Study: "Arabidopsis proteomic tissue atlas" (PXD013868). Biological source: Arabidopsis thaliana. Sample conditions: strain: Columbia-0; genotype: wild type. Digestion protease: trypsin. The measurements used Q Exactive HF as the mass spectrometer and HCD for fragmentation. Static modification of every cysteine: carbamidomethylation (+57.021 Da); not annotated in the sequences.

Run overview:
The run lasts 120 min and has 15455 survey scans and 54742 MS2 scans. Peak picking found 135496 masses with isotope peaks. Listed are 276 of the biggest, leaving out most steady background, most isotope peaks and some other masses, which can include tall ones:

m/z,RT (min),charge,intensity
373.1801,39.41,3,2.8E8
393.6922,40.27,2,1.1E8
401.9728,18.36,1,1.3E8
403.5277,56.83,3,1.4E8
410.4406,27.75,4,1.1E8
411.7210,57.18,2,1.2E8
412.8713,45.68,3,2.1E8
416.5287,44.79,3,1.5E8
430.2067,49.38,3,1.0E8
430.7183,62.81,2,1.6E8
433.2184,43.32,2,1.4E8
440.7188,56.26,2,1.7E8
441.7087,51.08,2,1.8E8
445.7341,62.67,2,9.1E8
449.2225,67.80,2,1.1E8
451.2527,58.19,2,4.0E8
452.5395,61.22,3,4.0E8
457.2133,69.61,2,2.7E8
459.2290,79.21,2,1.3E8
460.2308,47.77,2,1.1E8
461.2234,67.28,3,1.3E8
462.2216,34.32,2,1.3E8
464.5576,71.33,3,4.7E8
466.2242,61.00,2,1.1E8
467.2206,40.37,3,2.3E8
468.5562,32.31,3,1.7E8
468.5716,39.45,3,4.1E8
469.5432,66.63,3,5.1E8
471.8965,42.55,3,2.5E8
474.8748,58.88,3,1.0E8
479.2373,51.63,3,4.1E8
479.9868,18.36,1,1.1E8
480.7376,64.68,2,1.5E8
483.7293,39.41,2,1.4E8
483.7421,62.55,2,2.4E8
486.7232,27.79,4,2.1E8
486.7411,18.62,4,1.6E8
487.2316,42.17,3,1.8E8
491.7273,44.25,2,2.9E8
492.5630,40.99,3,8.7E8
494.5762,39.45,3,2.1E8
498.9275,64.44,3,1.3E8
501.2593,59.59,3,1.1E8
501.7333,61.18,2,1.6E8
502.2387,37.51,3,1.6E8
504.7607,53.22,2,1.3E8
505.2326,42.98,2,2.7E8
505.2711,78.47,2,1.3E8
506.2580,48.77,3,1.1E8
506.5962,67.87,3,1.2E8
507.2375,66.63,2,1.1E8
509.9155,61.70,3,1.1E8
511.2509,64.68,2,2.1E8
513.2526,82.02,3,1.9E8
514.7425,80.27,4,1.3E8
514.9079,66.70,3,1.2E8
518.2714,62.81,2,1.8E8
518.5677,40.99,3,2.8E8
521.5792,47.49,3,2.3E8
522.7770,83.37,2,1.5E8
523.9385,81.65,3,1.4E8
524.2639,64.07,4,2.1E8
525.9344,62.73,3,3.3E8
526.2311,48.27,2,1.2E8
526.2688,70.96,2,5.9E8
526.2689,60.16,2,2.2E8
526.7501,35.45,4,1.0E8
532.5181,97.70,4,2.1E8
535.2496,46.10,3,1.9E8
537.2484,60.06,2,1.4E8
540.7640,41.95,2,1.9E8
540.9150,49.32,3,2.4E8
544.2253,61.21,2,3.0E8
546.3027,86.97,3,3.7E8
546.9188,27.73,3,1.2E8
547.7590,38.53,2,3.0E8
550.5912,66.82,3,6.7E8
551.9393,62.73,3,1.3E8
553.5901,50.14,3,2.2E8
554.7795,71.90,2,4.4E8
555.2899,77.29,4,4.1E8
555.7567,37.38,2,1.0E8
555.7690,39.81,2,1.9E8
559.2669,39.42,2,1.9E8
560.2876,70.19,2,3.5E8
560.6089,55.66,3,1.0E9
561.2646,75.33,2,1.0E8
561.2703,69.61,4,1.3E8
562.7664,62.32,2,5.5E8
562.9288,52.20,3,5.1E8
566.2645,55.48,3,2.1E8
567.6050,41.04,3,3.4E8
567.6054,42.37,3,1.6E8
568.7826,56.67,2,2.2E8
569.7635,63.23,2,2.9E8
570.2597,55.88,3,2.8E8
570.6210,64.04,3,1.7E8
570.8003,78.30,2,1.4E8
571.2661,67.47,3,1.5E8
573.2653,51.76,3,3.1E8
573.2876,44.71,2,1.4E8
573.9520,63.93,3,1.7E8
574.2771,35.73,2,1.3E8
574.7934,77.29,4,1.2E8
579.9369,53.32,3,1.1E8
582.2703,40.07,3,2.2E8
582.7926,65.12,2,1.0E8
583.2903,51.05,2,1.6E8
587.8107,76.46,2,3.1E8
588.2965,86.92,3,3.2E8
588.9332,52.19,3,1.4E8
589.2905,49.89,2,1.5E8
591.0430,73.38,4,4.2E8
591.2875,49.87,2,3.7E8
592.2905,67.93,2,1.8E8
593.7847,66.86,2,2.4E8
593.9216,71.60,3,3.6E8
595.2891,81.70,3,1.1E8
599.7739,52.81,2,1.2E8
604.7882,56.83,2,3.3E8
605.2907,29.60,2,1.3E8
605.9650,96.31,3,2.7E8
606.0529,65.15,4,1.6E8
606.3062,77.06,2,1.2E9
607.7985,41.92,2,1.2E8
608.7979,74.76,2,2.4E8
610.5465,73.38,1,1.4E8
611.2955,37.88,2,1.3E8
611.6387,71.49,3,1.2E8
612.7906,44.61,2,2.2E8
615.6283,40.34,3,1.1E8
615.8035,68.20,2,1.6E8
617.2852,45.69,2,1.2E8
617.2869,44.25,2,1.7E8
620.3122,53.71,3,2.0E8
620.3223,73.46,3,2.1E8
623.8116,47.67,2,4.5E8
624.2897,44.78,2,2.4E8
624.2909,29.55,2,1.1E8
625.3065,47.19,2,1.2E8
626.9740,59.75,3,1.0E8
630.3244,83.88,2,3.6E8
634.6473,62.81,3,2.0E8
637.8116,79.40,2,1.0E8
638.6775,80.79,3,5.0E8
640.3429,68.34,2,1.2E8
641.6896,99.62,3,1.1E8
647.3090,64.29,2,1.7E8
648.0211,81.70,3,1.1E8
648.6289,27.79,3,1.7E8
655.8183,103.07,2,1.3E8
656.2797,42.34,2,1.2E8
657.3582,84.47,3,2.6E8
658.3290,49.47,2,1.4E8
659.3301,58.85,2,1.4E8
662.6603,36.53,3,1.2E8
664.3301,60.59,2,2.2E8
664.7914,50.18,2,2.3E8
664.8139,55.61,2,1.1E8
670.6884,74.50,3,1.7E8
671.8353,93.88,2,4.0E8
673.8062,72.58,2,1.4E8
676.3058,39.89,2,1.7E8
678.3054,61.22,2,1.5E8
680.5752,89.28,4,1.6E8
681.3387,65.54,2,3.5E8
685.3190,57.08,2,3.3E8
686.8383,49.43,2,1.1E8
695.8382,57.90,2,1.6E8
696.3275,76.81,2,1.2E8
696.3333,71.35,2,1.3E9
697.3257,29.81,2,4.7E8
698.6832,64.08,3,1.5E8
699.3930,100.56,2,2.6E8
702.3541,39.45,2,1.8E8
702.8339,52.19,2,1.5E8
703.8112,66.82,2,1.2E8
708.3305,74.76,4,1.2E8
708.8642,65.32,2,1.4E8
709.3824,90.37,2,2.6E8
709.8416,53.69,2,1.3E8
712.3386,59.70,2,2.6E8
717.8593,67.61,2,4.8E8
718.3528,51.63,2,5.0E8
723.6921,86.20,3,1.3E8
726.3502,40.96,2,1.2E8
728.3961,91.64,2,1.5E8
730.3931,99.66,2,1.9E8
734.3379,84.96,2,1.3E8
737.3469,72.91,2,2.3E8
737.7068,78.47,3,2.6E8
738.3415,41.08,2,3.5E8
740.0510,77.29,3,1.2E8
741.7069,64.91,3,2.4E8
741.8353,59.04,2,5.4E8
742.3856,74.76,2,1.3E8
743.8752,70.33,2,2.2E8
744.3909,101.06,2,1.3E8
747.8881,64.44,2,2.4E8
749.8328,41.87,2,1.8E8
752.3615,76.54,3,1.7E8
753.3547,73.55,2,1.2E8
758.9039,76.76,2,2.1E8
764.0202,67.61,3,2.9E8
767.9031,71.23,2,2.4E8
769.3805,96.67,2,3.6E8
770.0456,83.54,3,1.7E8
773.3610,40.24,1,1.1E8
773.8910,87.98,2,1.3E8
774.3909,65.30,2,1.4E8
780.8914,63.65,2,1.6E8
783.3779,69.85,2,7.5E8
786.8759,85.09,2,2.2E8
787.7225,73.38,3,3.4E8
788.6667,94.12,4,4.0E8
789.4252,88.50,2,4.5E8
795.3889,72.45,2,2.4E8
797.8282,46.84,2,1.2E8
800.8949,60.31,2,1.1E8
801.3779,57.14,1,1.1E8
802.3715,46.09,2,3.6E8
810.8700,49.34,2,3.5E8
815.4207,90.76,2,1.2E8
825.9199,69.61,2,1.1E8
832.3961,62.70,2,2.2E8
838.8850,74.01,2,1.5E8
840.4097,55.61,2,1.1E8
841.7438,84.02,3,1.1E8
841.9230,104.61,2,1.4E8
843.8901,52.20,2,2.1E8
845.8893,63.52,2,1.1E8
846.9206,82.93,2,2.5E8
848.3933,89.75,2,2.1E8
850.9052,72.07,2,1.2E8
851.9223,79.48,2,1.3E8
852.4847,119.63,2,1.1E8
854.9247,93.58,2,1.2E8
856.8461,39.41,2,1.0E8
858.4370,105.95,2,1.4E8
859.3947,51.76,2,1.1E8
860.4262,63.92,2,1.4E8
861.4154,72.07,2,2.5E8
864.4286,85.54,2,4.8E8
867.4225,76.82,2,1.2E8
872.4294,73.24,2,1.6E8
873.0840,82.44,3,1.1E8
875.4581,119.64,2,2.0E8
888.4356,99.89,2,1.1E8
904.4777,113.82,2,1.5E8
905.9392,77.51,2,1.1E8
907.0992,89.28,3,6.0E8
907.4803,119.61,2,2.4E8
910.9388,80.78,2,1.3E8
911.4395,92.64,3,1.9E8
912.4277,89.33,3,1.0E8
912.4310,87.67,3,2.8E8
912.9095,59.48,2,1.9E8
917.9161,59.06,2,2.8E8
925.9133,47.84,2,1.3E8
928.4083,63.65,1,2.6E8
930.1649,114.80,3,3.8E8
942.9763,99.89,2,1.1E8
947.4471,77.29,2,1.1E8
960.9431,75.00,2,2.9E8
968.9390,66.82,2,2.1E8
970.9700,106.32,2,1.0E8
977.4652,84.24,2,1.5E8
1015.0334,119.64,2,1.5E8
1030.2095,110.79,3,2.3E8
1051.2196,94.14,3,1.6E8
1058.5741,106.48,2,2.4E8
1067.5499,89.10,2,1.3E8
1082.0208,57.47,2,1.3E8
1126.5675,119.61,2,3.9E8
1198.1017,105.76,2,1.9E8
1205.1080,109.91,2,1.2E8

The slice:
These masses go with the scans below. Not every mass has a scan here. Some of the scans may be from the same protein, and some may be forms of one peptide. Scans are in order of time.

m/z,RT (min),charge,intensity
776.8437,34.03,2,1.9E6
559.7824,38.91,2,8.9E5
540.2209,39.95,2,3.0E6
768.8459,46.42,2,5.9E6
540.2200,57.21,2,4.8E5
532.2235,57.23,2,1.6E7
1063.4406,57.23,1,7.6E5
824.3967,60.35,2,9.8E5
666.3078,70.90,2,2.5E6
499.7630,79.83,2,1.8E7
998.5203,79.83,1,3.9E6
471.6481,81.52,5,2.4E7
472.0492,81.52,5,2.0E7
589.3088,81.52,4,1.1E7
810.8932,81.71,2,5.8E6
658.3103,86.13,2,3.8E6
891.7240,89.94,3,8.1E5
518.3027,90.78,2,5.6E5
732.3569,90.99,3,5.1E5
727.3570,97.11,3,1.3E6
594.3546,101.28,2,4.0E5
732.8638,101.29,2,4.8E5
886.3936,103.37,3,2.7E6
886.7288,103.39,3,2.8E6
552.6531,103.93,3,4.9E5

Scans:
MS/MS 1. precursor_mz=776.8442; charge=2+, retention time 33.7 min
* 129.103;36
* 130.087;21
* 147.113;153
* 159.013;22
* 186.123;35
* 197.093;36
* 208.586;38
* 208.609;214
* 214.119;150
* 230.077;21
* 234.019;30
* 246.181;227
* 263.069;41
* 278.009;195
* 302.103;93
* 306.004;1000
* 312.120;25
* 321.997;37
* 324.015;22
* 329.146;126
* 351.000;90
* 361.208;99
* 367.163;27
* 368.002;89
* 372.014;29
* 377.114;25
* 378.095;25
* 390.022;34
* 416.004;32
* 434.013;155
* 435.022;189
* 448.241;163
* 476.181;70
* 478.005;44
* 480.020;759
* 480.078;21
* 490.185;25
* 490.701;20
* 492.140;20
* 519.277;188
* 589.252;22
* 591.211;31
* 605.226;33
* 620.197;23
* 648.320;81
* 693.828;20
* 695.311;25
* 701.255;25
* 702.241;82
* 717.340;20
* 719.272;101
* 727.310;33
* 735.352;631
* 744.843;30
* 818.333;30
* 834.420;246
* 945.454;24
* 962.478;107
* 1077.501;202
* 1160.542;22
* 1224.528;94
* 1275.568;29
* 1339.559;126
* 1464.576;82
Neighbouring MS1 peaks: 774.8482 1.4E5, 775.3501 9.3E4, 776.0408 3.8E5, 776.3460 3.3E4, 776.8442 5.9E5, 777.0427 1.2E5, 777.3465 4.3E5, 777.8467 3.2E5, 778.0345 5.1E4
Best candidate: VNDM(ox)DQVSEASDVK
Confidence: confident
Protein: Putative DUF21 domain-containing protein At3g13070, chloroplastic (CBSDUFCH1, Q9LK65)
Annotation:
147.113  y1 +K
246.181  y2 +V
361.208  y3 +D
448.241  y4 +S
519.277  y5 +A
648.320  y6 +E
735.352  y7 +S
834.420  y8 +V
962.478  y9 +Q
1077.501  y10 +D
1339.559  y12 +DM(ox)
727.310  y13^2+ +N
214.119  b2 +VN
329.146  b3 +D
476.181  b4 +M(ox)
591.211  b5 +D
719.272  b6 +Q
818.333  b7 +V
129.103  y1-18
130.087  y1-17
717.340  y7-18
945.454  y9-17
1160.542  y11-64
1275.568  y12-64
695.311  y13-64^2+
197.093  b2-17
312.120  b3-17
701.255  b6-18
702.241  b6-17
186.123  a2
744.843  precursor-64^2+
230.077  internal ND
263.069  internal DM(ox)
377.114  internal NDM(ox)
378.095  internal DM(ox)D
492.140  internal NDM(ox)D

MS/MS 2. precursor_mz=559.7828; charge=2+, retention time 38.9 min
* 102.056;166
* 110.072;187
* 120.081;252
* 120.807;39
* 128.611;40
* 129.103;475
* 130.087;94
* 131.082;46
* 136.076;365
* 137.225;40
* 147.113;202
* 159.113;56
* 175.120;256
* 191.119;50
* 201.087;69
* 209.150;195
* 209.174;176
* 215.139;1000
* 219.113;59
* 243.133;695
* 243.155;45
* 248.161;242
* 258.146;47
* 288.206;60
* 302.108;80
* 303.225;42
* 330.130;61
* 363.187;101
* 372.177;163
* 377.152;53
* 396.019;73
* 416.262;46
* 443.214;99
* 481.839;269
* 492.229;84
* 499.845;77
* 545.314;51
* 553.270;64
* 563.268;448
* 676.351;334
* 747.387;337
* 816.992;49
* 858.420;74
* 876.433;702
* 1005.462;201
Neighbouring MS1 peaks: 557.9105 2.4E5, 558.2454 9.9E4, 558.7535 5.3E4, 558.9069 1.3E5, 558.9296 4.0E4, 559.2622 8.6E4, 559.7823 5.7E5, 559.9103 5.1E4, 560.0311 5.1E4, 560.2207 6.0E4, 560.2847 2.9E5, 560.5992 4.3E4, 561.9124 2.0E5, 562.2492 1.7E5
Best candidate: LEEAIAEDTK
Confidence: confident
Protein: Poly [ADP-ribose] polymerase (AT9943_LOCUS14638, A0A7G2EWU6)
Annotation:
147.113  y1 +K
248.161  y2 +T
363.187  y3 +D
492.229  y4 +E
563.268  y5 +A
676.351  y6 +I
747.387  y7 +A
876.433  y8 +E
243.133  b2 +LE
372.177  b3 +E
443.214  b4 +A
129.103  y1-18
130.087  y1-17
858.420  y8-18
215.139  a2
201.087  internal EA
330.130  internal EEA
102.056  E immonium

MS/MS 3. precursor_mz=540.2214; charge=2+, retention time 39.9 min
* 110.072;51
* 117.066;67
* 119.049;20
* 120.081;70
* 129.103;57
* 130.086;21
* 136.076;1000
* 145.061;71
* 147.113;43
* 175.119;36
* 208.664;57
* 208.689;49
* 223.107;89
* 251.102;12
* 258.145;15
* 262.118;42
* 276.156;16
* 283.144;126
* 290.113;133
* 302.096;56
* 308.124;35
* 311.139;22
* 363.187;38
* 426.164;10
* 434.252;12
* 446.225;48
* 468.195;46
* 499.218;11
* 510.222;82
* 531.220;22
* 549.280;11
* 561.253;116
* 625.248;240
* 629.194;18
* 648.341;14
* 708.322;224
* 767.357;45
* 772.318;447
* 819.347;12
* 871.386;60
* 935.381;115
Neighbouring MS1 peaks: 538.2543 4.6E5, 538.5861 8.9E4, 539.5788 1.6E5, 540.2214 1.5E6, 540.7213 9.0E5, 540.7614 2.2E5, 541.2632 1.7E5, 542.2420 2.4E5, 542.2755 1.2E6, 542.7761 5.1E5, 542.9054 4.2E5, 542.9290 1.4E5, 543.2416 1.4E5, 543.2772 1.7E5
Best candidate: GSYFDM(ox)SEK
Confidence: confident
Protein: Putative WD-repeat membrane protein (T1J1.5, Q9ZPH3)
Annotation:
147.113  y1 +K
276.156  y2 +E
363.187  y3 +S
510.222  y4 +M(ox)
625.248  y5 +D
772.318  y6 +F
935.381  y7 +Y
468.195  y7^2+
145.061  b2 +GS
308.124  b3 +Y
129.103  y1-18
130.086  y1-17
258.145  y2-18
446.225  y4-64
561.253  y5-64
708.322  y6-64
871.386  y7-64
290.113  b3-18
117.066  a2
531.220  precursor-18^2+
223.107  internal SY-28
251.102  internal SY
283.144  internal YF-28
311.139  internal YF
426.164  internal YFD
120.081  F immonium
136.076  Y immonium

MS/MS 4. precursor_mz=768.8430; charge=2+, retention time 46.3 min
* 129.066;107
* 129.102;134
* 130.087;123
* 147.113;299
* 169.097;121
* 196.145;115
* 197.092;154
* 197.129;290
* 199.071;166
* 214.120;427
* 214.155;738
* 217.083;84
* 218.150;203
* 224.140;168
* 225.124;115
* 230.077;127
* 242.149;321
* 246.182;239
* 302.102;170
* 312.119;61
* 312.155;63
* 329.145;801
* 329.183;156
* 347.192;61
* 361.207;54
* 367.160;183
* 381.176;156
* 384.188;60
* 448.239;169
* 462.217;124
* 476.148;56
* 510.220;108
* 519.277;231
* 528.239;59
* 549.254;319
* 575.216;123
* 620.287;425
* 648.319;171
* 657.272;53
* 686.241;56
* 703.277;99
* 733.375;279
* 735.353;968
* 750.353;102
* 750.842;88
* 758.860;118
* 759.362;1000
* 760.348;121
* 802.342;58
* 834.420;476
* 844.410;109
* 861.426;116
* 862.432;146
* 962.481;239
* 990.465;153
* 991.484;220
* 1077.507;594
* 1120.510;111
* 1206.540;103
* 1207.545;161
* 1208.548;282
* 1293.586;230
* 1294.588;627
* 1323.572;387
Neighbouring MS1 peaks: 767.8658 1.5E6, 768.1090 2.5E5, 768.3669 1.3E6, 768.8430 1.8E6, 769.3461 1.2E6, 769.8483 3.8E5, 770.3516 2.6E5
Against scan 1, this peptide measures about 16.00 Da lighter. Recurring here: scan 1's y3, y4, y5, y6, y7, y8, y9 and y10. Moved by the same mass: scan 1's b5 to 575.216, b6 to 703.277, b7 to 802.342, y12 to 1323.572.
Best candidate: VNDMDQVSEASDVK
Confidence: confident
Protein: Putative DUF21 domain-containing protein At3g13070, chloroplastic (CBSDUFCH1, Q9LK65)
Annotation:
147.113  y1 +K
246.182  y2 +V
361.207  y3 +D
448.239  y4 +S
519.277  y5 +A
648.319  y6 +E
735.353  y7 +S
834.420  y8 +V
962.481  y9 +Q
1077.507  y10 +D
1208.548  y11 +M
1323.572  y12 +D
214.120  b2 +VN
329.145  b3 +D
575.216  b5 +MD
703.277  b6 +Q
802.342  b7 +V
129.102  y1-18
130.087  y1-17
197.092  b2-17
312.119  b3-17
686.241  b6-17
199.071  internal SE-18
217.083  internal SE
230.077  internal ND
476.148  internal NDMD
Likely interfering peptide: QLSSEEQLASDEAK, charge 2, m/z 767.87; its peaks: y2 218.150, b2 242.149, b3 329.183, y3 347.192, y4 462.217, y5 549.254, y6 620.287, y7 733.375, y12 1293.586

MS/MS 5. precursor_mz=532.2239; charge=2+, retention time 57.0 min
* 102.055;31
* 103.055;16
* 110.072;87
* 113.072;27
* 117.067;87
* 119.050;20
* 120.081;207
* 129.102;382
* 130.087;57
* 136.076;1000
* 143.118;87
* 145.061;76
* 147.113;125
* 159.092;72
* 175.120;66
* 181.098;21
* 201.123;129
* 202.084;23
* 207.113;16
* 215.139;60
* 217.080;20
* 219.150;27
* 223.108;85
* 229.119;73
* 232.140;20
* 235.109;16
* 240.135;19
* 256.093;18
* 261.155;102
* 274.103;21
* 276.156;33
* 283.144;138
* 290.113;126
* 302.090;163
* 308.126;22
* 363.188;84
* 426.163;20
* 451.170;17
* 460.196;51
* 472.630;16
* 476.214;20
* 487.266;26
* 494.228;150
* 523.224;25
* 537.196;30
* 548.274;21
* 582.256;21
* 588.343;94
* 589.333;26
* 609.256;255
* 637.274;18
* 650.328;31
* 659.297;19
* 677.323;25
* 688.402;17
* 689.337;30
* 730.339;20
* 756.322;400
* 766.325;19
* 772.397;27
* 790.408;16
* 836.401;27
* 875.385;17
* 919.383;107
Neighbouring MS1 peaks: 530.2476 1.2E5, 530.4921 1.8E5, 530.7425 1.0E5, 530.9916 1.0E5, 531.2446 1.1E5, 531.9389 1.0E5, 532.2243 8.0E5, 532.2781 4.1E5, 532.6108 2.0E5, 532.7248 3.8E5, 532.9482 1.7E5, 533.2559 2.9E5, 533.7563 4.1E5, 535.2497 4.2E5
Relative to scan 3, this peptide measures about 16.00 Da lighter. Recurring here: scan 3's b2, b3, y1, y2 and y3. Moved by the same mass, divided by the ion's charge: scan 3's y4 to 494.228, y5 to 609.256, y6 to 756.322, y7 to 919.383, y7^2+ to 460.196.
Best candidate: GSYFDMSEK
Confidence: confident
Protein: Putative WD-repeat membrane protein (T1J1.5, Q9ZPH3)
Annotation:
147.113  y1 +K
276.156  y2 +E
363.188  y3 +S
494.228  y4 +M
609.256  y5 +D
756.322  y6 +F
919.383  y7 +Y
460.196  y7^2+
145.061  b2 +GS
308.126  b3 +Y
129.102  y1-18
130.087  y1-17
476.214  y4-18
290.113  b3-18
117.067  a2
523.224  precursor-18^2+
217.080  internal SE
426.163  internal YFD
102.055  E immonium
120.081  F immonium
136.076  Y immonium

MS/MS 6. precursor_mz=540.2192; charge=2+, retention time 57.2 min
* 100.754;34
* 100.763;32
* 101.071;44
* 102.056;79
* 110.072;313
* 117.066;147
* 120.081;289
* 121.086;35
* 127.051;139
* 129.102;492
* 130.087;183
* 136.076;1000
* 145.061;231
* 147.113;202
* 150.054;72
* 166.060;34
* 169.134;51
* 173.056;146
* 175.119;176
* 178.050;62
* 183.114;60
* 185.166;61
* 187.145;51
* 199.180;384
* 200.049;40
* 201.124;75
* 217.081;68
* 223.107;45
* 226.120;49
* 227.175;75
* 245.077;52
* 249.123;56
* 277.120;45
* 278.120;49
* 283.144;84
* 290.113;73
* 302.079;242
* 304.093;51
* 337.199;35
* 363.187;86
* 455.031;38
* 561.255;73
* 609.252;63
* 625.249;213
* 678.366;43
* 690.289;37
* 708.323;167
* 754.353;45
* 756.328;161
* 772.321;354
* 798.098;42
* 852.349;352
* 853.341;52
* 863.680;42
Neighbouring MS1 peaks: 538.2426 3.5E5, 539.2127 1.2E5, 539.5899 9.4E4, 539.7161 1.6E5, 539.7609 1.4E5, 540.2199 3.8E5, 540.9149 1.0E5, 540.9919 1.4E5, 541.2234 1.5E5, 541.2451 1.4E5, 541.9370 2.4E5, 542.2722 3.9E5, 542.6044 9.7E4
The same precursor as scan 3, but 17 min later. Shared peaks include that scan's b2, y1, y3, y5 and y6.
Best candidate: GSYFDM(ox)SEK
Confidence: confident
Protein: Putative WD-repeat membrane protein (T1J1.5, Q9ZPH3)
Annotation:
147.113  y1 +K
363.187  y3 +SE
625.249  y5 +DM(ox)
772.321  y6 +F
145.061  b2 +GS
129.102  y1-18
130.087  y1-17
561.255  y5-64
708.323  y6-64
127.051  b2-18
290.113  b3-18
117.066  a2
217.081  internal SE
102.056  E immonium
120.081  F immonium
136.076  Y immonium
121.086  F immonium M+1

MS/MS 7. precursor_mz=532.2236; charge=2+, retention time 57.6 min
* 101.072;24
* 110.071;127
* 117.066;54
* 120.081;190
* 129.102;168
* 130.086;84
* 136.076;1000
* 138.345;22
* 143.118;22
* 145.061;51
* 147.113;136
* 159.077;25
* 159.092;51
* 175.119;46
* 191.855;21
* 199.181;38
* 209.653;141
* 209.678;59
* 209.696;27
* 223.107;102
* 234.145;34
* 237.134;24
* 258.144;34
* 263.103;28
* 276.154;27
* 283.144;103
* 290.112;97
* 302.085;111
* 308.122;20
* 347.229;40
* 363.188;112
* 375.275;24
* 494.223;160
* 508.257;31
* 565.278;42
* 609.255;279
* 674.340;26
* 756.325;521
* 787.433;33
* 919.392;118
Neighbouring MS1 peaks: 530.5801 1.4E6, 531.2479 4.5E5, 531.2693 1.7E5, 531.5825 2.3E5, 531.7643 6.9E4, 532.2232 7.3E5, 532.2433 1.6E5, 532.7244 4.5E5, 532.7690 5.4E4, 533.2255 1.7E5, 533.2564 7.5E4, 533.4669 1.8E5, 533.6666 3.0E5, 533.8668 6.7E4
The same precursor as scan 5. The peaks in common include that scan's b3, y1, y2, y3, y4, y5, y6 and y7.
Best candidate: GSYFDMSEK
Confidence: confident
Protein: Putative WD-repeat membrane protein (T1J1.5, Q9ZPH3)
Annotation:
147.113  y1 +K
276.154  y2 +E
363.188  y3 +S
494.223  y4 +M
609.255  y5 +D
756.325  y6 +F
919.392  y7 +Y
145.061  b2 +GS
308.122  b3 +Y
129.102  y1-18
130.086  y1-17
258.144  y2-18
290.112  b3-18
117.066  a2
263.103  internal FD
120.081  F immonium
136.076  Y immonium

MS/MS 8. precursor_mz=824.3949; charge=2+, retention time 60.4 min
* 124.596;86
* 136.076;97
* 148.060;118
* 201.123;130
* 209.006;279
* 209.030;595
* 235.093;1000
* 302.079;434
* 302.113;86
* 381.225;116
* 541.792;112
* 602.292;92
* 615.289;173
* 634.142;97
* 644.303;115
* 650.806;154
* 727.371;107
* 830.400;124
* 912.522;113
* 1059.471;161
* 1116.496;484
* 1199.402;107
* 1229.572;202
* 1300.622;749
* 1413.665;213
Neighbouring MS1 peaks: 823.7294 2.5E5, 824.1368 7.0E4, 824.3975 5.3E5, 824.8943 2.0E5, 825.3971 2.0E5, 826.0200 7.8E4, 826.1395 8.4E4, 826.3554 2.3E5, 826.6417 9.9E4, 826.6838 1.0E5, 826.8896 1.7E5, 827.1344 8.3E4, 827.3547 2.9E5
Best candidate: RVGDSESVGGDGLAISE
Confidence: confident
Protein: DEAD-box ATP-dependent RNA helicase 53, mitochondrial (RH53, Q9LUW5)
Annotation:
148.060  y1 +E
235.093  y2 +S
644.303  b6
830.400  b8 +SV
1059.471  b11 +GGD
1116.496  b12 +G
1229.572  b13 +L
615.289  b13^2+
1300.622  b14 +A
650.806  b14^2+
201.123  internal IS

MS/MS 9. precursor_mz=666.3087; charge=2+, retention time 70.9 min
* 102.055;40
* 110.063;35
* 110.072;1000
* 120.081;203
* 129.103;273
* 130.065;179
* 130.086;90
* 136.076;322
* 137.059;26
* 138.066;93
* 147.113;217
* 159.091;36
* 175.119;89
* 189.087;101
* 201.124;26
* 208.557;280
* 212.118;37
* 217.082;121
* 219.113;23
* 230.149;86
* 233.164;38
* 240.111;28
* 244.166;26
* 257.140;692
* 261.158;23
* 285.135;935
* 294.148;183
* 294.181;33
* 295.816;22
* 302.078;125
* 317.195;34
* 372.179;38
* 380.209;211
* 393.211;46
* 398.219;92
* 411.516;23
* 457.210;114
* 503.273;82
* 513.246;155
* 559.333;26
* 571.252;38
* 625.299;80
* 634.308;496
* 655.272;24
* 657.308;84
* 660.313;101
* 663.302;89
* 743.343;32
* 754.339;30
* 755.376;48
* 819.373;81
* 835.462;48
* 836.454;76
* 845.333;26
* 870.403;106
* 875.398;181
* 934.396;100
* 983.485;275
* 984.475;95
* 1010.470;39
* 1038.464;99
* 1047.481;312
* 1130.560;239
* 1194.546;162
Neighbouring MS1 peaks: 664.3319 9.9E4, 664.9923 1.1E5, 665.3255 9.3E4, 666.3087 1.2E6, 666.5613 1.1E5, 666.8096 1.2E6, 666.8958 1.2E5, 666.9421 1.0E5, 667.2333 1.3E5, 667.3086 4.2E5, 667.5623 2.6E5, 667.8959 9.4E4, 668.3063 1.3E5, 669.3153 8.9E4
Best candidate: HFLDFTNYM(ox)K
Confidence: confident
Protein: Putative WD-repeat membrane protein (T1J1.5, Q9ZPH3)
Annotation:
147.113  y1 +K
294.148  y2 +M(ox)
457.210  y3 +Y
571.252  y4 +N
819.373  y6 +FT
934.396  y7 +D
1047.481  y8 +L
1194.546  y9 +F
285.135  b2 +HF
398.219  b3 +L
513.246  b4 +D
660.313  b5 +F
875.398  b7 +TN
1038.464  b8 +Y
129.103  y1-18
130.086  y1-17
230.149  y2-64
393.211  y3-64
655.272  y5-17
755.376  y6-64
870.403  y7-64
983.485  y8-64
380.209  b3-18
743.343  b6-18
372.179  b6-18^2+
257.140  a2
1010.470  a8
634.308  precursor-64^2+
657.308  precursor-18^2+
233.164  internal FL-28
261.158  internal FL
110.072  H immonium
120.081  F immonium
136.076  Y immonium

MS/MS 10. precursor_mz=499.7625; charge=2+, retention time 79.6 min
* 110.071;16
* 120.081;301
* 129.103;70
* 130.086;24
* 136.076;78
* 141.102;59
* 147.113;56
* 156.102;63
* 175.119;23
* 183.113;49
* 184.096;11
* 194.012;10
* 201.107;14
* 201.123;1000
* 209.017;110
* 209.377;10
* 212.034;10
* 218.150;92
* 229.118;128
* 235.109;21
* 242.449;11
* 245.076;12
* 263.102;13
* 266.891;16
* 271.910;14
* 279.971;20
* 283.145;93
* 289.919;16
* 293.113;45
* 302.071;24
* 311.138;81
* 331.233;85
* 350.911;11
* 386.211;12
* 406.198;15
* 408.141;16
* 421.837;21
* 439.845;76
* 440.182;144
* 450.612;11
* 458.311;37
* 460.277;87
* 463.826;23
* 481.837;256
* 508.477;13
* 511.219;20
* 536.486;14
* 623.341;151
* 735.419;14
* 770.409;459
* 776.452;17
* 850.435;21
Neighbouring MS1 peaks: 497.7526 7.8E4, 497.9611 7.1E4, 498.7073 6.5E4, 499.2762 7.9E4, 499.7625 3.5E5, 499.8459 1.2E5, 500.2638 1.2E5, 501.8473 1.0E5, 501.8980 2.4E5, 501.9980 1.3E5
Best candidate: DIFYEIAK
Confidence: confident
Protein: Ras-related protein RABF2a (RABF2A, P31582)
Annotation:
147.113  y1 +K
218.150  y2 +A
331.233  y3 +I
460.277  y4 +E
623.341  y5 +Y
770.409  y6 +F
229.118  b2 +DI
129.103  y1-18
130.086  y1-17
201.123  a2
283.145  internal FY-28
293.113  internal YE
311.138  internal FY
406.198  internal YEI
440.182  internal FYE
120.081  F immonium
136.076  Y immonium

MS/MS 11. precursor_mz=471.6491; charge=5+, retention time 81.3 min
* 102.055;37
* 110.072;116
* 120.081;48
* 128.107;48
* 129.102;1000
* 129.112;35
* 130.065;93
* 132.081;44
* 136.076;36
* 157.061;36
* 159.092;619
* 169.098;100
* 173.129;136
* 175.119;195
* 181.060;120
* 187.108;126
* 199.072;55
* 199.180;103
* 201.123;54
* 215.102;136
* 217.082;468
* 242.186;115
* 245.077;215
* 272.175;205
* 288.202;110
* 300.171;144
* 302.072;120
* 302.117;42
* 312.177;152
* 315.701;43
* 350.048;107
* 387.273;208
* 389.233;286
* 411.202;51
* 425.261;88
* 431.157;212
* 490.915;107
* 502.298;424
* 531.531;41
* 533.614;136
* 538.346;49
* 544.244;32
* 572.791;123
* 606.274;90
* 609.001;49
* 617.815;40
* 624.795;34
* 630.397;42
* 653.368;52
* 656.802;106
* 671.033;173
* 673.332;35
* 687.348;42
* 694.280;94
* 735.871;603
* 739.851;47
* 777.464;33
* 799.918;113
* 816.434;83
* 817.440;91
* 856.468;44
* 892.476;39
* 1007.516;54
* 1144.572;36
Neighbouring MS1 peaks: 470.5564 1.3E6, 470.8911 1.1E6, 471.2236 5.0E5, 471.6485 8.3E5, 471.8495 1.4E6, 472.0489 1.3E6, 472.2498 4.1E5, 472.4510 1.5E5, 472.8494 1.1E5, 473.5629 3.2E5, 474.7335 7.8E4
Best candidate: VDEWLLKPSAAHDDFKDVLR
Confidence: confident
Protein: Protein transport protein SEC24 A (SEC24A, Q9SFU0)
Annotation:
175.119  y1 +R
288.202  y2 +L
387.273  y3 +V
502.298  y4 +D
630.397  y5 +K
315.701  y5^2+
777.464  y6 +F
389.233  y6^2+
892.476  y7 +D
1007.516  y8 +D
1144.572  y9 +H
572.791  y9^2+
687.348  y12^2+ +SAA
735.871  y13^2+ +P
490.915  y13^3+
799.918  y14^2+ +K
533.614  y14^3+
856.468  y15^2+ +L
609.001  y16^3+ +L
671.033  y17^3+ +W
215.102  b2 +VD
187.108  a2
217.082  internal DE-28
242.186  internal LK
245.077  internal DE
272.175  internal WL-28
300.171  internal WL
431.157  internal DEW
544.244  internal DEWL
102.055  E immonium
110.072  H immonium
120.081  F immonium
129.112  R immonium
159.092  W immonium

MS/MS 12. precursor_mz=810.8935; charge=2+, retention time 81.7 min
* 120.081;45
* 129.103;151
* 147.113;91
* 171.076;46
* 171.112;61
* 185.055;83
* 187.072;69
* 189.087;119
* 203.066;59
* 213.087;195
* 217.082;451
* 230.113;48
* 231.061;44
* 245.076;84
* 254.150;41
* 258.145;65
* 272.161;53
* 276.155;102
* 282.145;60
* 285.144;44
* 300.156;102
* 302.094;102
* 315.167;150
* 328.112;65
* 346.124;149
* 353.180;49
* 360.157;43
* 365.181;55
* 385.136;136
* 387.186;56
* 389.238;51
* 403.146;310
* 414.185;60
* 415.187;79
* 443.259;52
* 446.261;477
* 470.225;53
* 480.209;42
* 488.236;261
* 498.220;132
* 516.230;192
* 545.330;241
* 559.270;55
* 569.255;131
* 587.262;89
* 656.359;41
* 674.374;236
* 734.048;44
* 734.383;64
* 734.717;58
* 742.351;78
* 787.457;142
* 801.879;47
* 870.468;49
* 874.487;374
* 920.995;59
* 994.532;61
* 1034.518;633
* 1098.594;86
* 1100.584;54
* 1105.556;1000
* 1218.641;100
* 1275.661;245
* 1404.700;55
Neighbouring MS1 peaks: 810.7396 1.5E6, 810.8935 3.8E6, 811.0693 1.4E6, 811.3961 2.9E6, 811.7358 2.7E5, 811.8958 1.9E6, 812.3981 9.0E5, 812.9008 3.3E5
Best candidate: TDEGLACSIEVGLEK
Confidence: confident
Protein: H/ACA ribonucleoprotein complex non-core subunit NAF1 (AT9943_LOCUS229, A0A7G2DTZ7)
Annotation:
147.113  y1 +K
276.155  y2 +E
389.238  y3 +L
446.261  y4 +G
545.330  y5 +V
674.374  y6 +E
787.457  y7 +I
874.487  y8 +S
1034.518  y9 +C
1105.556  y10 +A
1218.641  y11 +L
1275.661  y12 +G
1404.700  y13 +E
217.082  b2 +TD
346.124  b3 +E
403.146  b4 +G
516.230  b5 +L
587.262  b6 +A
129.103  y1-18
258.145  y2-18
656.359  y6-18
328.112  b3-18
385.136  b4-18
498.220  b5-18
569.255  b6-18
189.087  a2
488.236  a5
559.270  a6
171.112  internal GL
187.072  internal EG
245.076  internal DE
282.145  internal EGL-18
300.156  internal EGL

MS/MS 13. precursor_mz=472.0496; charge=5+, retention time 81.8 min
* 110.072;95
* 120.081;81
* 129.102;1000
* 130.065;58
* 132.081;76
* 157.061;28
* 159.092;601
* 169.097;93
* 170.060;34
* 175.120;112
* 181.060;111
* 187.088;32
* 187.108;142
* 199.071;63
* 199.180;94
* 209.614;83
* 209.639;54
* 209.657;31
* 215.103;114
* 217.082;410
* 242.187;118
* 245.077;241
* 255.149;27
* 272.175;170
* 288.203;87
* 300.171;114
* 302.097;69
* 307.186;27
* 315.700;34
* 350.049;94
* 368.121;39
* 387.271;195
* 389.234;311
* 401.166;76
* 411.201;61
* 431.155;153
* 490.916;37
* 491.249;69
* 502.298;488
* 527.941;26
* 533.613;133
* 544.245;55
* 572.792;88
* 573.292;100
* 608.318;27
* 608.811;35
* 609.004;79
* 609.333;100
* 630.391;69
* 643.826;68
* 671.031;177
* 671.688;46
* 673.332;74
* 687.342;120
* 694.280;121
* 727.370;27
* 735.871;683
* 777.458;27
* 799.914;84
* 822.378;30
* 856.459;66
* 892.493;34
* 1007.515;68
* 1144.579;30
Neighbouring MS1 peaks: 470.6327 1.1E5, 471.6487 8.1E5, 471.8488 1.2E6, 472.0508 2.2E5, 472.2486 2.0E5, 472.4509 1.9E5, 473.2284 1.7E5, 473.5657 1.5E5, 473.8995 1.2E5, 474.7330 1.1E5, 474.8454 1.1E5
Best candidate: VDEWLLKPSAAHDDFKDVLR with an M+2 precursor
Confidence: confident
Protein: Protein transport protein SEC24 A (SEC24A, Q9SFU0)
Annotation:
175.120  y1 +R
288.203  y2 +L
387.271  y3 +V
502.298  y4 +D
630.391  y5 +K
315.700  y5^2+
777.458  y6 +F
389.234  y6^2+
892.493  y7 +D
1007.515  y8 +D
1144.579  y9 +H
572.792  y9^2+
643.826  y11^2+ +AA
687.342  y12^2+ +S
735.871  y13^2+ +P
490.916  y13^3+
799.914  y14^2+ +K
533.613  y14^3+
856.459  y15^2+ +L
609.004  y16^3+ +L
671.031  y17^3+ +W
215.103  b2 +VD
727.370  b19^3+
307.186  y5-17^2+
187.108  a2
217.082  internal DE-28
242.187  internal LK
245.077  internal DE
272.175  internal WL-28
300.171  internal WL
368.121  internal HDD
431.155  internal DEW
110.072  H immonium
120.081  F immonium
159.092  W immonium
491.249  y13^3+ M+1
573.292  y9^2+ M+1
609.333  y16^3+ M+1

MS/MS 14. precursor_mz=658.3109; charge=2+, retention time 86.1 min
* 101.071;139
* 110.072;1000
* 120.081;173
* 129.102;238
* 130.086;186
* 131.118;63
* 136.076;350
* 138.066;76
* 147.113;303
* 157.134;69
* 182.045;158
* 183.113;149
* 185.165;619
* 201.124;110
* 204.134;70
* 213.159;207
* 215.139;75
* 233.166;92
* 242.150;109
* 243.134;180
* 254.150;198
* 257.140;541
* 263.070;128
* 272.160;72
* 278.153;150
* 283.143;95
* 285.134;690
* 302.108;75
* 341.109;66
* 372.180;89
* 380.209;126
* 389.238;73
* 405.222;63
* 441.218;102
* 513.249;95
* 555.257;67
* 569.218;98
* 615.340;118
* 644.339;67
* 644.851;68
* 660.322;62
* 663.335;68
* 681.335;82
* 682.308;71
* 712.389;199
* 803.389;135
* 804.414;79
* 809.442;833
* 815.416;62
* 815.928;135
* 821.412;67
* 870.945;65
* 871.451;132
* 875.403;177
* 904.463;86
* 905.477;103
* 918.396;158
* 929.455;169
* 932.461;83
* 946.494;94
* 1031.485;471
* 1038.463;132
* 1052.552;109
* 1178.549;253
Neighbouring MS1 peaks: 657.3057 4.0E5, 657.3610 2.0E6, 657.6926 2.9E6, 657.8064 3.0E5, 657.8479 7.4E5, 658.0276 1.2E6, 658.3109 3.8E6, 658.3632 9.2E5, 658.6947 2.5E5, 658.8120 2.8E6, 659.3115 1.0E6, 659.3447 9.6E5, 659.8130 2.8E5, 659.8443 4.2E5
Compared with scan 9, the neutral mass is about 16.00 Da lighter. Shared peaks include scan 9's b2, b4, b5, b7, b8 and y1. Shifted by that mass: that scan's y2 to 278.153, y3 to 441.218, y4 to 555.257, y6 to 803.389, y7 to 918.396.
Best candidate: HFLDFTNYMK
Confidence: confident
Protein: Putative WD-repeat membrane protein (T1J1.5, Q9ZPH3)
Annotation:
147.113  y1 +K
278.153  y2 +M
441.218  y3 +Y
555.257  y4 +N
803.389  y6 +FT
918.396  y7 +D
1031.485  y8 +L
1178.549  y9 +F
285.134  b2 +HF
513.249  b4 +LD
660.322  b5 +F
875.403  b7 +TN
1038.463  b8 +Y
129.102  y1-18
130.086  y1-17
380.209  b3-18
372.180  b6-18^2+
257.140  a2
110.072  H immonium
120.081  F immonium
136.076  Y immonium
Likely interfering peptide: VLQNDIDLLHPPPELEK, charge 3, m/z 657.36; its peaks: b2 213.159, y3 389.238, y6 712.389, y7 809.442, y8 946.494

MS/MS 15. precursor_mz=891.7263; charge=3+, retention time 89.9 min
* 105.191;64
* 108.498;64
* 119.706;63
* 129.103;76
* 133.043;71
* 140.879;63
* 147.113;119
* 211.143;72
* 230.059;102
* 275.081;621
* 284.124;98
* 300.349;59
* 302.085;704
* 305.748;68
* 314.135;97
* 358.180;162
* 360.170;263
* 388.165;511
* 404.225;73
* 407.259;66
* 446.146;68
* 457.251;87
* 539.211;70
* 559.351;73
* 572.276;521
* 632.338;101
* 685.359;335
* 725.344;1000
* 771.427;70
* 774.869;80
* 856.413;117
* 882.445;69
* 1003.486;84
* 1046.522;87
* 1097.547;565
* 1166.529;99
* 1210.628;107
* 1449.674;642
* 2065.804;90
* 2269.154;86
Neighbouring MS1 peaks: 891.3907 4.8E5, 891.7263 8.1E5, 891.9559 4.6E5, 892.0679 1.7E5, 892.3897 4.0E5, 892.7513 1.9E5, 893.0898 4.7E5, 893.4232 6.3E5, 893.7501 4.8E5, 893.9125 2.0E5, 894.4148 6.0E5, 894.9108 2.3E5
Best candidate: CNICSM(ox)LNDVPGEYFSHLDATGR with an M+1 precursor
Confidence: fairly confident
Protein: Protein transport protein SEC24 A (SEC24A, Q9SFU0)
Annotation:
404.225  y4
632.338  y6 +LD
856.413  y8 +SH
1003.486  y9 +F
1449.674  y13
725.344  y13^2+
774.869  y14^2+ +V
275.081  b2 +CN
388.165  b3 +I
133.043  a1
360.170  a3
284.124  internal PGE

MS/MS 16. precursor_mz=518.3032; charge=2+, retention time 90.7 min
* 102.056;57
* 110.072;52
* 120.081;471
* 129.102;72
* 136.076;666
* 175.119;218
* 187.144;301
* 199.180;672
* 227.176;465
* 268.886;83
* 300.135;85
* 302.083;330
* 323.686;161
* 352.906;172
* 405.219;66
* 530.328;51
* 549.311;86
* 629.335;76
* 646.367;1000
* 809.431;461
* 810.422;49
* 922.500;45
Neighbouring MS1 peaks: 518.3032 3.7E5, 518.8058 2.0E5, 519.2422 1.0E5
Best candidate: LLYPNLFR
Confidence: fairly confident
Protein: Protein transport protein SEC24 A (SEC24A, Q9SFU0)
Annotation:
175.119  y1 +R
549.311  y4 +NLF
646.367  y5 +P
323.686  y5^2+
809.431  y6 +Y
405.219  y6^2+
922.500  y7 +L
227.176  b2 +LL
629.335  y5-17
199.180  a2
120.081  F immonium
136.076  Y immonium

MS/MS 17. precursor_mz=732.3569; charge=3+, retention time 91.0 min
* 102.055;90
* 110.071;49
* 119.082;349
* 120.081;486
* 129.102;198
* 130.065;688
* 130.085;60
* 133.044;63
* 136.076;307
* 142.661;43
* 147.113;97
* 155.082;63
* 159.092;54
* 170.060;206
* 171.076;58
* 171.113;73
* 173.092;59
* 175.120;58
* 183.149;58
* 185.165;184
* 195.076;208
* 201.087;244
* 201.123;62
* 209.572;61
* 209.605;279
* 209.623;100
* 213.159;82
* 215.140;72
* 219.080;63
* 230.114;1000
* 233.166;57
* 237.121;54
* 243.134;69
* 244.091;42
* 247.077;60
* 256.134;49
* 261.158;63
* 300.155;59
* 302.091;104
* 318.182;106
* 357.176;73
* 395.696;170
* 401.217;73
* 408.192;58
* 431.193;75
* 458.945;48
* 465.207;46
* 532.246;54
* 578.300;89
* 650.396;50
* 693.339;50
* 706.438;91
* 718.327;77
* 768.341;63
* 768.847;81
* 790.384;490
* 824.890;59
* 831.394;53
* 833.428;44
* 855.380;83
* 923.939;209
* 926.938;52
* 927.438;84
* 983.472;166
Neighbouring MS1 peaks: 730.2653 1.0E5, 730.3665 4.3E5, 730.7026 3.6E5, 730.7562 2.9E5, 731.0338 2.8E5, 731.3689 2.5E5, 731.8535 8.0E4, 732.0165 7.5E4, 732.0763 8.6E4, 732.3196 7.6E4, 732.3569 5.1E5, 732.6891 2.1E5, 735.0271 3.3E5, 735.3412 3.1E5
Best candidate: TQIGFITYDSTLHFYNM(ox)K
Confidence: fairly confident
Protein: Protein transport protein SEC24 A (SEC24A, Q9SFU0)
Annotation:
147.113  y1 +K
408.192  y3 +NM(ox)
718.327  y5 +FY
855.380  y6 +H
768.341  y12^2+
824.890  y13^2+ +I
926.938  y15^2+ +GF
983.472  y16^2+ +I
230.114  b2 +TQ
129.102  y1-18
130.085  y1-17
318.182  internal IGF
110.071  H immonium
120.081  F immonium
136.076  Y immonium
768.847  y12^2+ M+1
927.438  y15^2+ M+1

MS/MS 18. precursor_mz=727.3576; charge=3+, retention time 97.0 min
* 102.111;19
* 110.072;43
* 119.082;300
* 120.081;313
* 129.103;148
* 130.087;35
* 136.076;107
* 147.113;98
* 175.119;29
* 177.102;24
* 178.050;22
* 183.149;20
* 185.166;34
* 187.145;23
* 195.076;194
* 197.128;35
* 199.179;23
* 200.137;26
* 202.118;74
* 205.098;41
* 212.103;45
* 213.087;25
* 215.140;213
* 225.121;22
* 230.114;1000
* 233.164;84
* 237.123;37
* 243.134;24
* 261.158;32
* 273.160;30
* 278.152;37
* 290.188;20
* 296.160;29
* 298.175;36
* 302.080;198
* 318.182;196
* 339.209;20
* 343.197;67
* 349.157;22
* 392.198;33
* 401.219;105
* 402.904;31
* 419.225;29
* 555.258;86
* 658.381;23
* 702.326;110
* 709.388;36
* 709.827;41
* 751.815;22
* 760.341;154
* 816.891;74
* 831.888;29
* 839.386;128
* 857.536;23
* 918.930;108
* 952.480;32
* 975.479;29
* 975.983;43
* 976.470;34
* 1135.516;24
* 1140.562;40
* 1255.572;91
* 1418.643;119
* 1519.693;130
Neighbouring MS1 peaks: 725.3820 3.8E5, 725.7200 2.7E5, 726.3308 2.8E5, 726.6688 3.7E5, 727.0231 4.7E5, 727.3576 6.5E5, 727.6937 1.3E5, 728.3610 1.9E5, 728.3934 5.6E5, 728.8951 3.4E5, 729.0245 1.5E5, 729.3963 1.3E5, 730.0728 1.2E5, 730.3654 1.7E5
Best candidate: TQIGFITYDSTLHFYNMK with an M+1 precursor
Confidence: confident
Protein: Protein transport protein SEC24 A (SEC24A, Q9SFU0)
Annotation:
147.113  y1 +K
278.152  y2 +M
392.198  y3 +N
555.258  y4 +Y
702.326  y5 +F
839.386  y6 +H
952.480  y7 +L
1140.562  y9 +ST
1255.572  y10 +D
1418.643  y11 +Y
709.827  y11^2+
1519.693  y12 +T
760.341  y12^2+
816.891  y13^2+ +I
918.930  y15^2+ +GF
975.479  y16^2+ +I
230.114  b2 +TQ
343.197  b3 +I
129.103  y1-18
130.087  y1-17
212.103  b2-18
213.087  b2-17
202.118  a2
177.102  internal GF-28
187.145  internal IT-28
197.128  internal IT-18
205.098  internal GF
215.140  internal IT
233.164  internal FI-28
261.158  internal FI
318.182  internal IGF
110.072  H immonium
120.081  F immonium
136.076  Y immonium
975.983  y16^2+ M+1

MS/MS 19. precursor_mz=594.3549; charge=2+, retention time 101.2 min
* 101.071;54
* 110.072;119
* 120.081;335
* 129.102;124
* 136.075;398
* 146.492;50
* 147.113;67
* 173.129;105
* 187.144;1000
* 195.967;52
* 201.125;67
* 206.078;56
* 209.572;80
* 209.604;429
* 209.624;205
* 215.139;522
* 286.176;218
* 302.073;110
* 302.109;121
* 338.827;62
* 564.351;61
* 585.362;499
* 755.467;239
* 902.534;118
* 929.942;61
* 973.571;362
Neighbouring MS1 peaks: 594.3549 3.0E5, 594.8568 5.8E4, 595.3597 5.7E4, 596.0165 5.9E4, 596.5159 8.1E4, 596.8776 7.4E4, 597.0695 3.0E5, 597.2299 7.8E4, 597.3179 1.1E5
Best candidate: TLAFGIPIIDK
Confidence: confident
Protein: DEAD-box ATP-dependent RNA helicase 53, mitochondrial (RH53, Q9LUW5) (or a close relative)
Annotation:
147.113  y1 +K
585.362  y5
755.467  y7 +GI
902.534  y8 +F
973.571  y9 +A
215.139  b2 +TL
286.176  b3 +A
129.102  y1-18
187.144  a2
120.081  F immonium

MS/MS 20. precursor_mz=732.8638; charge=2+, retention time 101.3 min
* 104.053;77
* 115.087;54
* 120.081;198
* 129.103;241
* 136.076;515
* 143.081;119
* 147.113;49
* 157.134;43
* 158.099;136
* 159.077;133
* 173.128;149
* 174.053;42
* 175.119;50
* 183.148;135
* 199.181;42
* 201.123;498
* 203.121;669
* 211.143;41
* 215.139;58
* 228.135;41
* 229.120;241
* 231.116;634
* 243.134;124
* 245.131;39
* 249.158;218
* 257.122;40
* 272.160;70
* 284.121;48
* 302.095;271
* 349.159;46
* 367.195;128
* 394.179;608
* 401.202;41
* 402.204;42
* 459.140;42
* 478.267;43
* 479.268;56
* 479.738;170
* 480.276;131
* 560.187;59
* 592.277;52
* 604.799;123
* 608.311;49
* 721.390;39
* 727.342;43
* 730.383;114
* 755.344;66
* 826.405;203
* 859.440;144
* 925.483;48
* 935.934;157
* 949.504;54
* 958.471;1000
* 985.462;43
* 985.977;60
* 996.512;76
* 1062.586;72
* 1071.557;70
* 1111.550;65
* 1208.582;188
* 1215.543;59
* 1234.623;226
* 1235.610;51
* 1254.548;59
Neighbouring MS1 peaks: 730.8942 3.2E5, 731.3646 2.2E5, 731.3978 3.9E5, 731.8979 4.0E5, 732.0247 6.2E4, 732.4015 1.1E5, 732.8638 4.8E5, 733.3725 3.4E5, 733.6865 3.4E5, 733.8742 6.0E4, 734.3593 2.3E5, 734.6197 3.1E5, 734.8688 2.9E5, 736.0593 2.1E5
Best candidate: MVYLPMSYLYGK
Confidence: confident
Protein: Cycloartenol synthase (CAS1, P38605) (or a close relative)
Annotation:
147.113  y1 +K
367.195  y3 +YG
480.276  y4 +L
730.383  y6 +SY
958.471  y8 +PM
479.738  y8^2+
1071.557  y9 +L
1234.623  y10 +Y
231.116  b2 +MV
394.179  b3 +Y
985.462  b8
129.103  y1-18
203.121  a2
183.148  internal LP-28
211.143  internal LP
592.277  internal PMSYL
755.344  internal PMSYLY
104.053  M immonium
136.076  Y immonium

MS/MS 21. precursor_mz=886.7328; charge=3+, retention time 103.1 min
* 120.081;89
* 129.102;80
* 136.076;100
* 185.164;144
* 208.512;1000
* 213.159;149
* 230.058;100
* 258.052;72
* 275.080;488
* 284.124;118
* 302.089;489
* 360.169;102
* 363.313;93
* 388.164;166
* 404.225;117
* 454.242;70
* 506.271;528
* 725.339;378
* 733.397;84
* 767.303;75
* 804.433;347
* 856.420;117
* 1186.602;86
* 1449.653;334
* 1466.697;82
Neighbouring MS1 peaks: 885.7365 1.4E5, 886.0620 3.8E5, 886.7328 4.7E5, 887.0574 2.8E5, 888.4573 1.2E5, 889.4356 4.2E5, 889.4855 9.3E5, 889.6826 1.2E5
Best candidate: CNICSMLNDVPGEYFSHLDATGR with an M+2 precursor
Confidence: tentative
Protein: Protein transport protein SEC24 A (SEC24A, Q9SFU0), if the peptide is right
Annotation:
404.225  y4
856.420  y8
1449.653  y13
725.339  y13^2+
275.080  b2 +CN
388.164  b3 +I
258.052  b2-17
360.169  a3
284.124  internal PGE
120.081  F immonium
136.076  Y immonium

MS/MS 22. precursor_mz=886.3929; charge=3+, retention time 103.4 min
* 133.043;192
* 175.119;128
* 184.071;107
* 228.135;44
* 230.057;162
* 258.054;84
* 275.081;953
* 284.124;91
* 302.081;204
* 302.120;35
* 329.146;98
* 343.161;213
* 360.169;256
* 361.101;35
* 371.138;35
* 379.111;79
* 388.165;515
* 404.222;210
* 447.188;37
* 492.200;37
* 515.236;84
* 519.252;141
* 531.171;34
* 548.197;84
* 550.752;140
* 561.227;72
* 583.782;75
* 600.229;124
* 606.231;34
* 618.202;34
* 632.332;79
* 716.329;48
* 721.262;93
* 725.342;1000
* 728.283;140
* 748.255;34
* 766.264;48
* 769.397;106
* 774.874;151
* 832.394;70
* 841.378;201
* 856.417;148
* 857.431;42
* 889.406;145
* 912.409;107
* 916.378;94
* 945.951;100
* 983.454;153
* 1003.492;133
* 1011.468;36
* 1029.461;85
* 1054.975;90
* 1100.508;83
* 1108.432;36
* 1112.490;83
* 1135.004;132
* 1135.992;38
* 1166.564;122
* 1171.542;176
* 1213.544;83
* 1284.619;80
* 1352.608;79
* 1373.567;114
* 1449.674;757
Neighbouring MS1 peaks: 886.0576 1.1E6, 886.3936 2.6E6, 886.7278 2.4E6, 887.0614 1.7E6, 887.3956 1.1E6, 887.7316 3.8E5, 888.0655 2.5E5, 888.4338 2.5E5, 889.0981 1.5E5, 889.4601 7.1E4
Best candidate: CNICSMLNDVPGEYFSHLDATGR with an M+1 precursor
Confidence: confident
Protein: Protein transport protein SEC24 A (SEC24A, Q9SFU0)
Annotation:
175.119  y1 +R
404.222  y4 +ATG
519.252  y5 +D
632.332  y6 +L
769.397  y7 +H
856.417  y8 +S
1003.492  y9 +F
1166.564  y10 +Y
583.782  y10^2+
1352.608  y12 +GE
1449.674  y13 +P
725.342  y13^2+
774.874  y14^2+ +V
832.394  y15^2+ +D
889.406  y16^2+ +N
945.951  y17^2+ +L
1011.468  y18^2+ +M
1054.975  y19^2+ +S
1135.004  y20^2+ +C
275.081  b2 +CN
388.165  b3 +I
548.197  b4 +C
766.264  b6 +SM
1108.432  b9 +LND
716.329  y13-18^2+
258.054  b2-17
371.138  b3-17
531.171  b4-17
618.202  b5-17
748.255  b6-18
133.043  a1
360.169  a3
228.135  internal NI
284.124  internal PGE
329.146  internal NDV
343.161  internal LND
361.101  internal CSM-18
379.111  internal CSM
447.188  internal PGEY

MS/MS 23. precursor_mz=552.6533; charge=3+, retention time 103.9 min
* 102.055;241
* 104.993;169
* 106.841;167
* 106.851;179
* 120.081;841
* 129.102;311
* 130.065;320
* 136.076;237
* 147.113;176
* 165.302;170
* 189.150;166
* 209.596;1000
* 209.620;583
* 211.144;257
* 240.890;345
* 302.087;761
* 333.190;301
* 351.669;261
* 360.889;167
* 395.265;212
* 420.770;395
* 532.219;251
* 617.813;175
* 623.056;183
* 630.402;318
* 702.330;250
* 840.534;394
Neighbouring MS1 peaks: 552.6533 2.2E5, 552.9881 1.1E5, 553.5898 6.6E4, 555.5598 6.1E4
Best candidate: HQHEIGLPLLALWK with an M+1 precursor
Confidence: fairly confident
Protein: ARM repeat superfamily protein (At2g26780, F4IVJ8)
Annotation:
147.113  y1 +K
333.190  y2 +W
630.402  y5 +LAL
840.534  y7 +PL
420.770  y7^2+
702.330  b6
351.669  b6^2+
129.102  y1-18
395.265  internal PLLA
102.055  E immonium

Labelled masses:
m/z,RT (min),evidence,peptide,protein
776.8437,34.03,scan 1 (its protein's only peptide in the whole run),VNDM(ox)DQVSEASDVK,CBSDUFCH1 (rests on one peptide)
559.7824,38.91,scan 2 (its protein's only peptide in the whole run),LEEAIAEDTK,Poly [ADP-ribose] polymerase (A0A7G2EWU6) (rests on one peptide)
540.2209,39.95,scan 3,GSYFDM(ox)SEK,T1J1.5
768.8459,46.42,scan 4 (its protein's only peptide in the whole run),VNDMDQVSEASDVK,CBSDUFCH1 (rests on one peptide)
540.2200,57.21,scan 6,GSYFDM(ox)SEK,T1J1.5
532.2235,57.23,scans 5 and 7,GSYFDMSEK,T1J1.5
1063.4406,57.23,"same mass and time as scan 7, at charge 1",GSYFDMSEK,T1J1.5
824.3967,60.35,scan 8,RVGDSESVGGDGLAISE,RH53
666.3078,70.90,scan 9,HFLDFTNYM(ox)K,T1J1.5
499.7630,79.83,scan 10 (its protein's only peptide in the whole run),DIFYEIAK,RABF2A (rests on one peptide)
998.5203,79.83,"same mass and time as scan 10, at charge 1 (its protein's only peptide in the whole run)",DIFYEIAK,RABF2A (rests on one peptide)
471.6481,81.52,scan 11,VDEWLLKPSAAHDDFKDVLR,SEC24A
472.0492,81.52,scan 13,VDEWLLKPSAAHDDFKDVLR with an M+2 precursor,SEC24A
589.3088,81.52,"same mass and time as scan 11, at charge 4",VDEWLLKPSAAHDDFKDVLR,SEC24A
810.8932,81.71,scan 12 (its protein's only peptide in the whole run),TDEGLACSIEVGLEK,H/ACA ribonucleoprotein complex non-core subunit NAF1 (A0A7G2DTZ7) (rests on one peptide)
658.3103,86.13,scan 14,HFLDFTNYMK,T1J1.5
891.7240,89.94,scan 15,CNICSM(ox)LNDVPGEYFSHLDATGR with an M+1 precursor,SEC24A
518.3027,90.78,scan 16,LLYPNLFR,SEC24A
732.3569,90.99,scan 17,TQIGFITYDSTLHFYNM(ox)K,SEC24A
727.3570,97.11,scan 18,TQIGFITYDSTLHFYNMK with an M+1 precursor,SEC24A
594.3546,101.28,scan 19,TLAFGIPIIDK,RH53 (or a close relative)
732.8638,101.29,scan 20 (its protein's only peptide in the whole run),MVYLPMSYLYGK,CAS1 (or a close relative) (rests on one peptide)
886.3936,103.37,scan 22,CNICSMLNDVPGEYFSHLDATGR with an M+1 precursor,SEC24A
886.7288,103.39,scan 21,CNICSMLNDVPGEYFSHLDATGR with an M+2 precursor (uncertain),"SEC24A, if the peptide is right"
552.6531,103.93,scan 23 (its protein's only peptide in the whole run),HQHEIGLPLLALWK with an M+1 precursor,ARM repeat superfamily protein (F4IVJ8) (rests on one peptide)

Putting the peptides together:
- Scans 3, 5, 6, 7, 9 and 14: 2 peptides of Putative WD-repeat membrane protein (T1J1.5, Q9ZPH3). These scans cover residues 481-489 and 810-819 of its 931 residues.
- Scans 8 and 19: 2 peptides of DEAD-box ATP-dependent RNA helicase 53, mitochondrial (RH53, Q9LUW5). These scans cover residues 92-108 and 155-165 of its 616 residues. 1 of the peptides could also come from a close relative.
- Scans 11, 13, 15, 16, 17, 18 and 22: 4 peptides of Protein transport protein SEC24 A (SEC24A, Q9SFU0). These scans cover residues 393-415, 484-501 and 885-912 of its 1038 residues. Scan 21 may belong here too.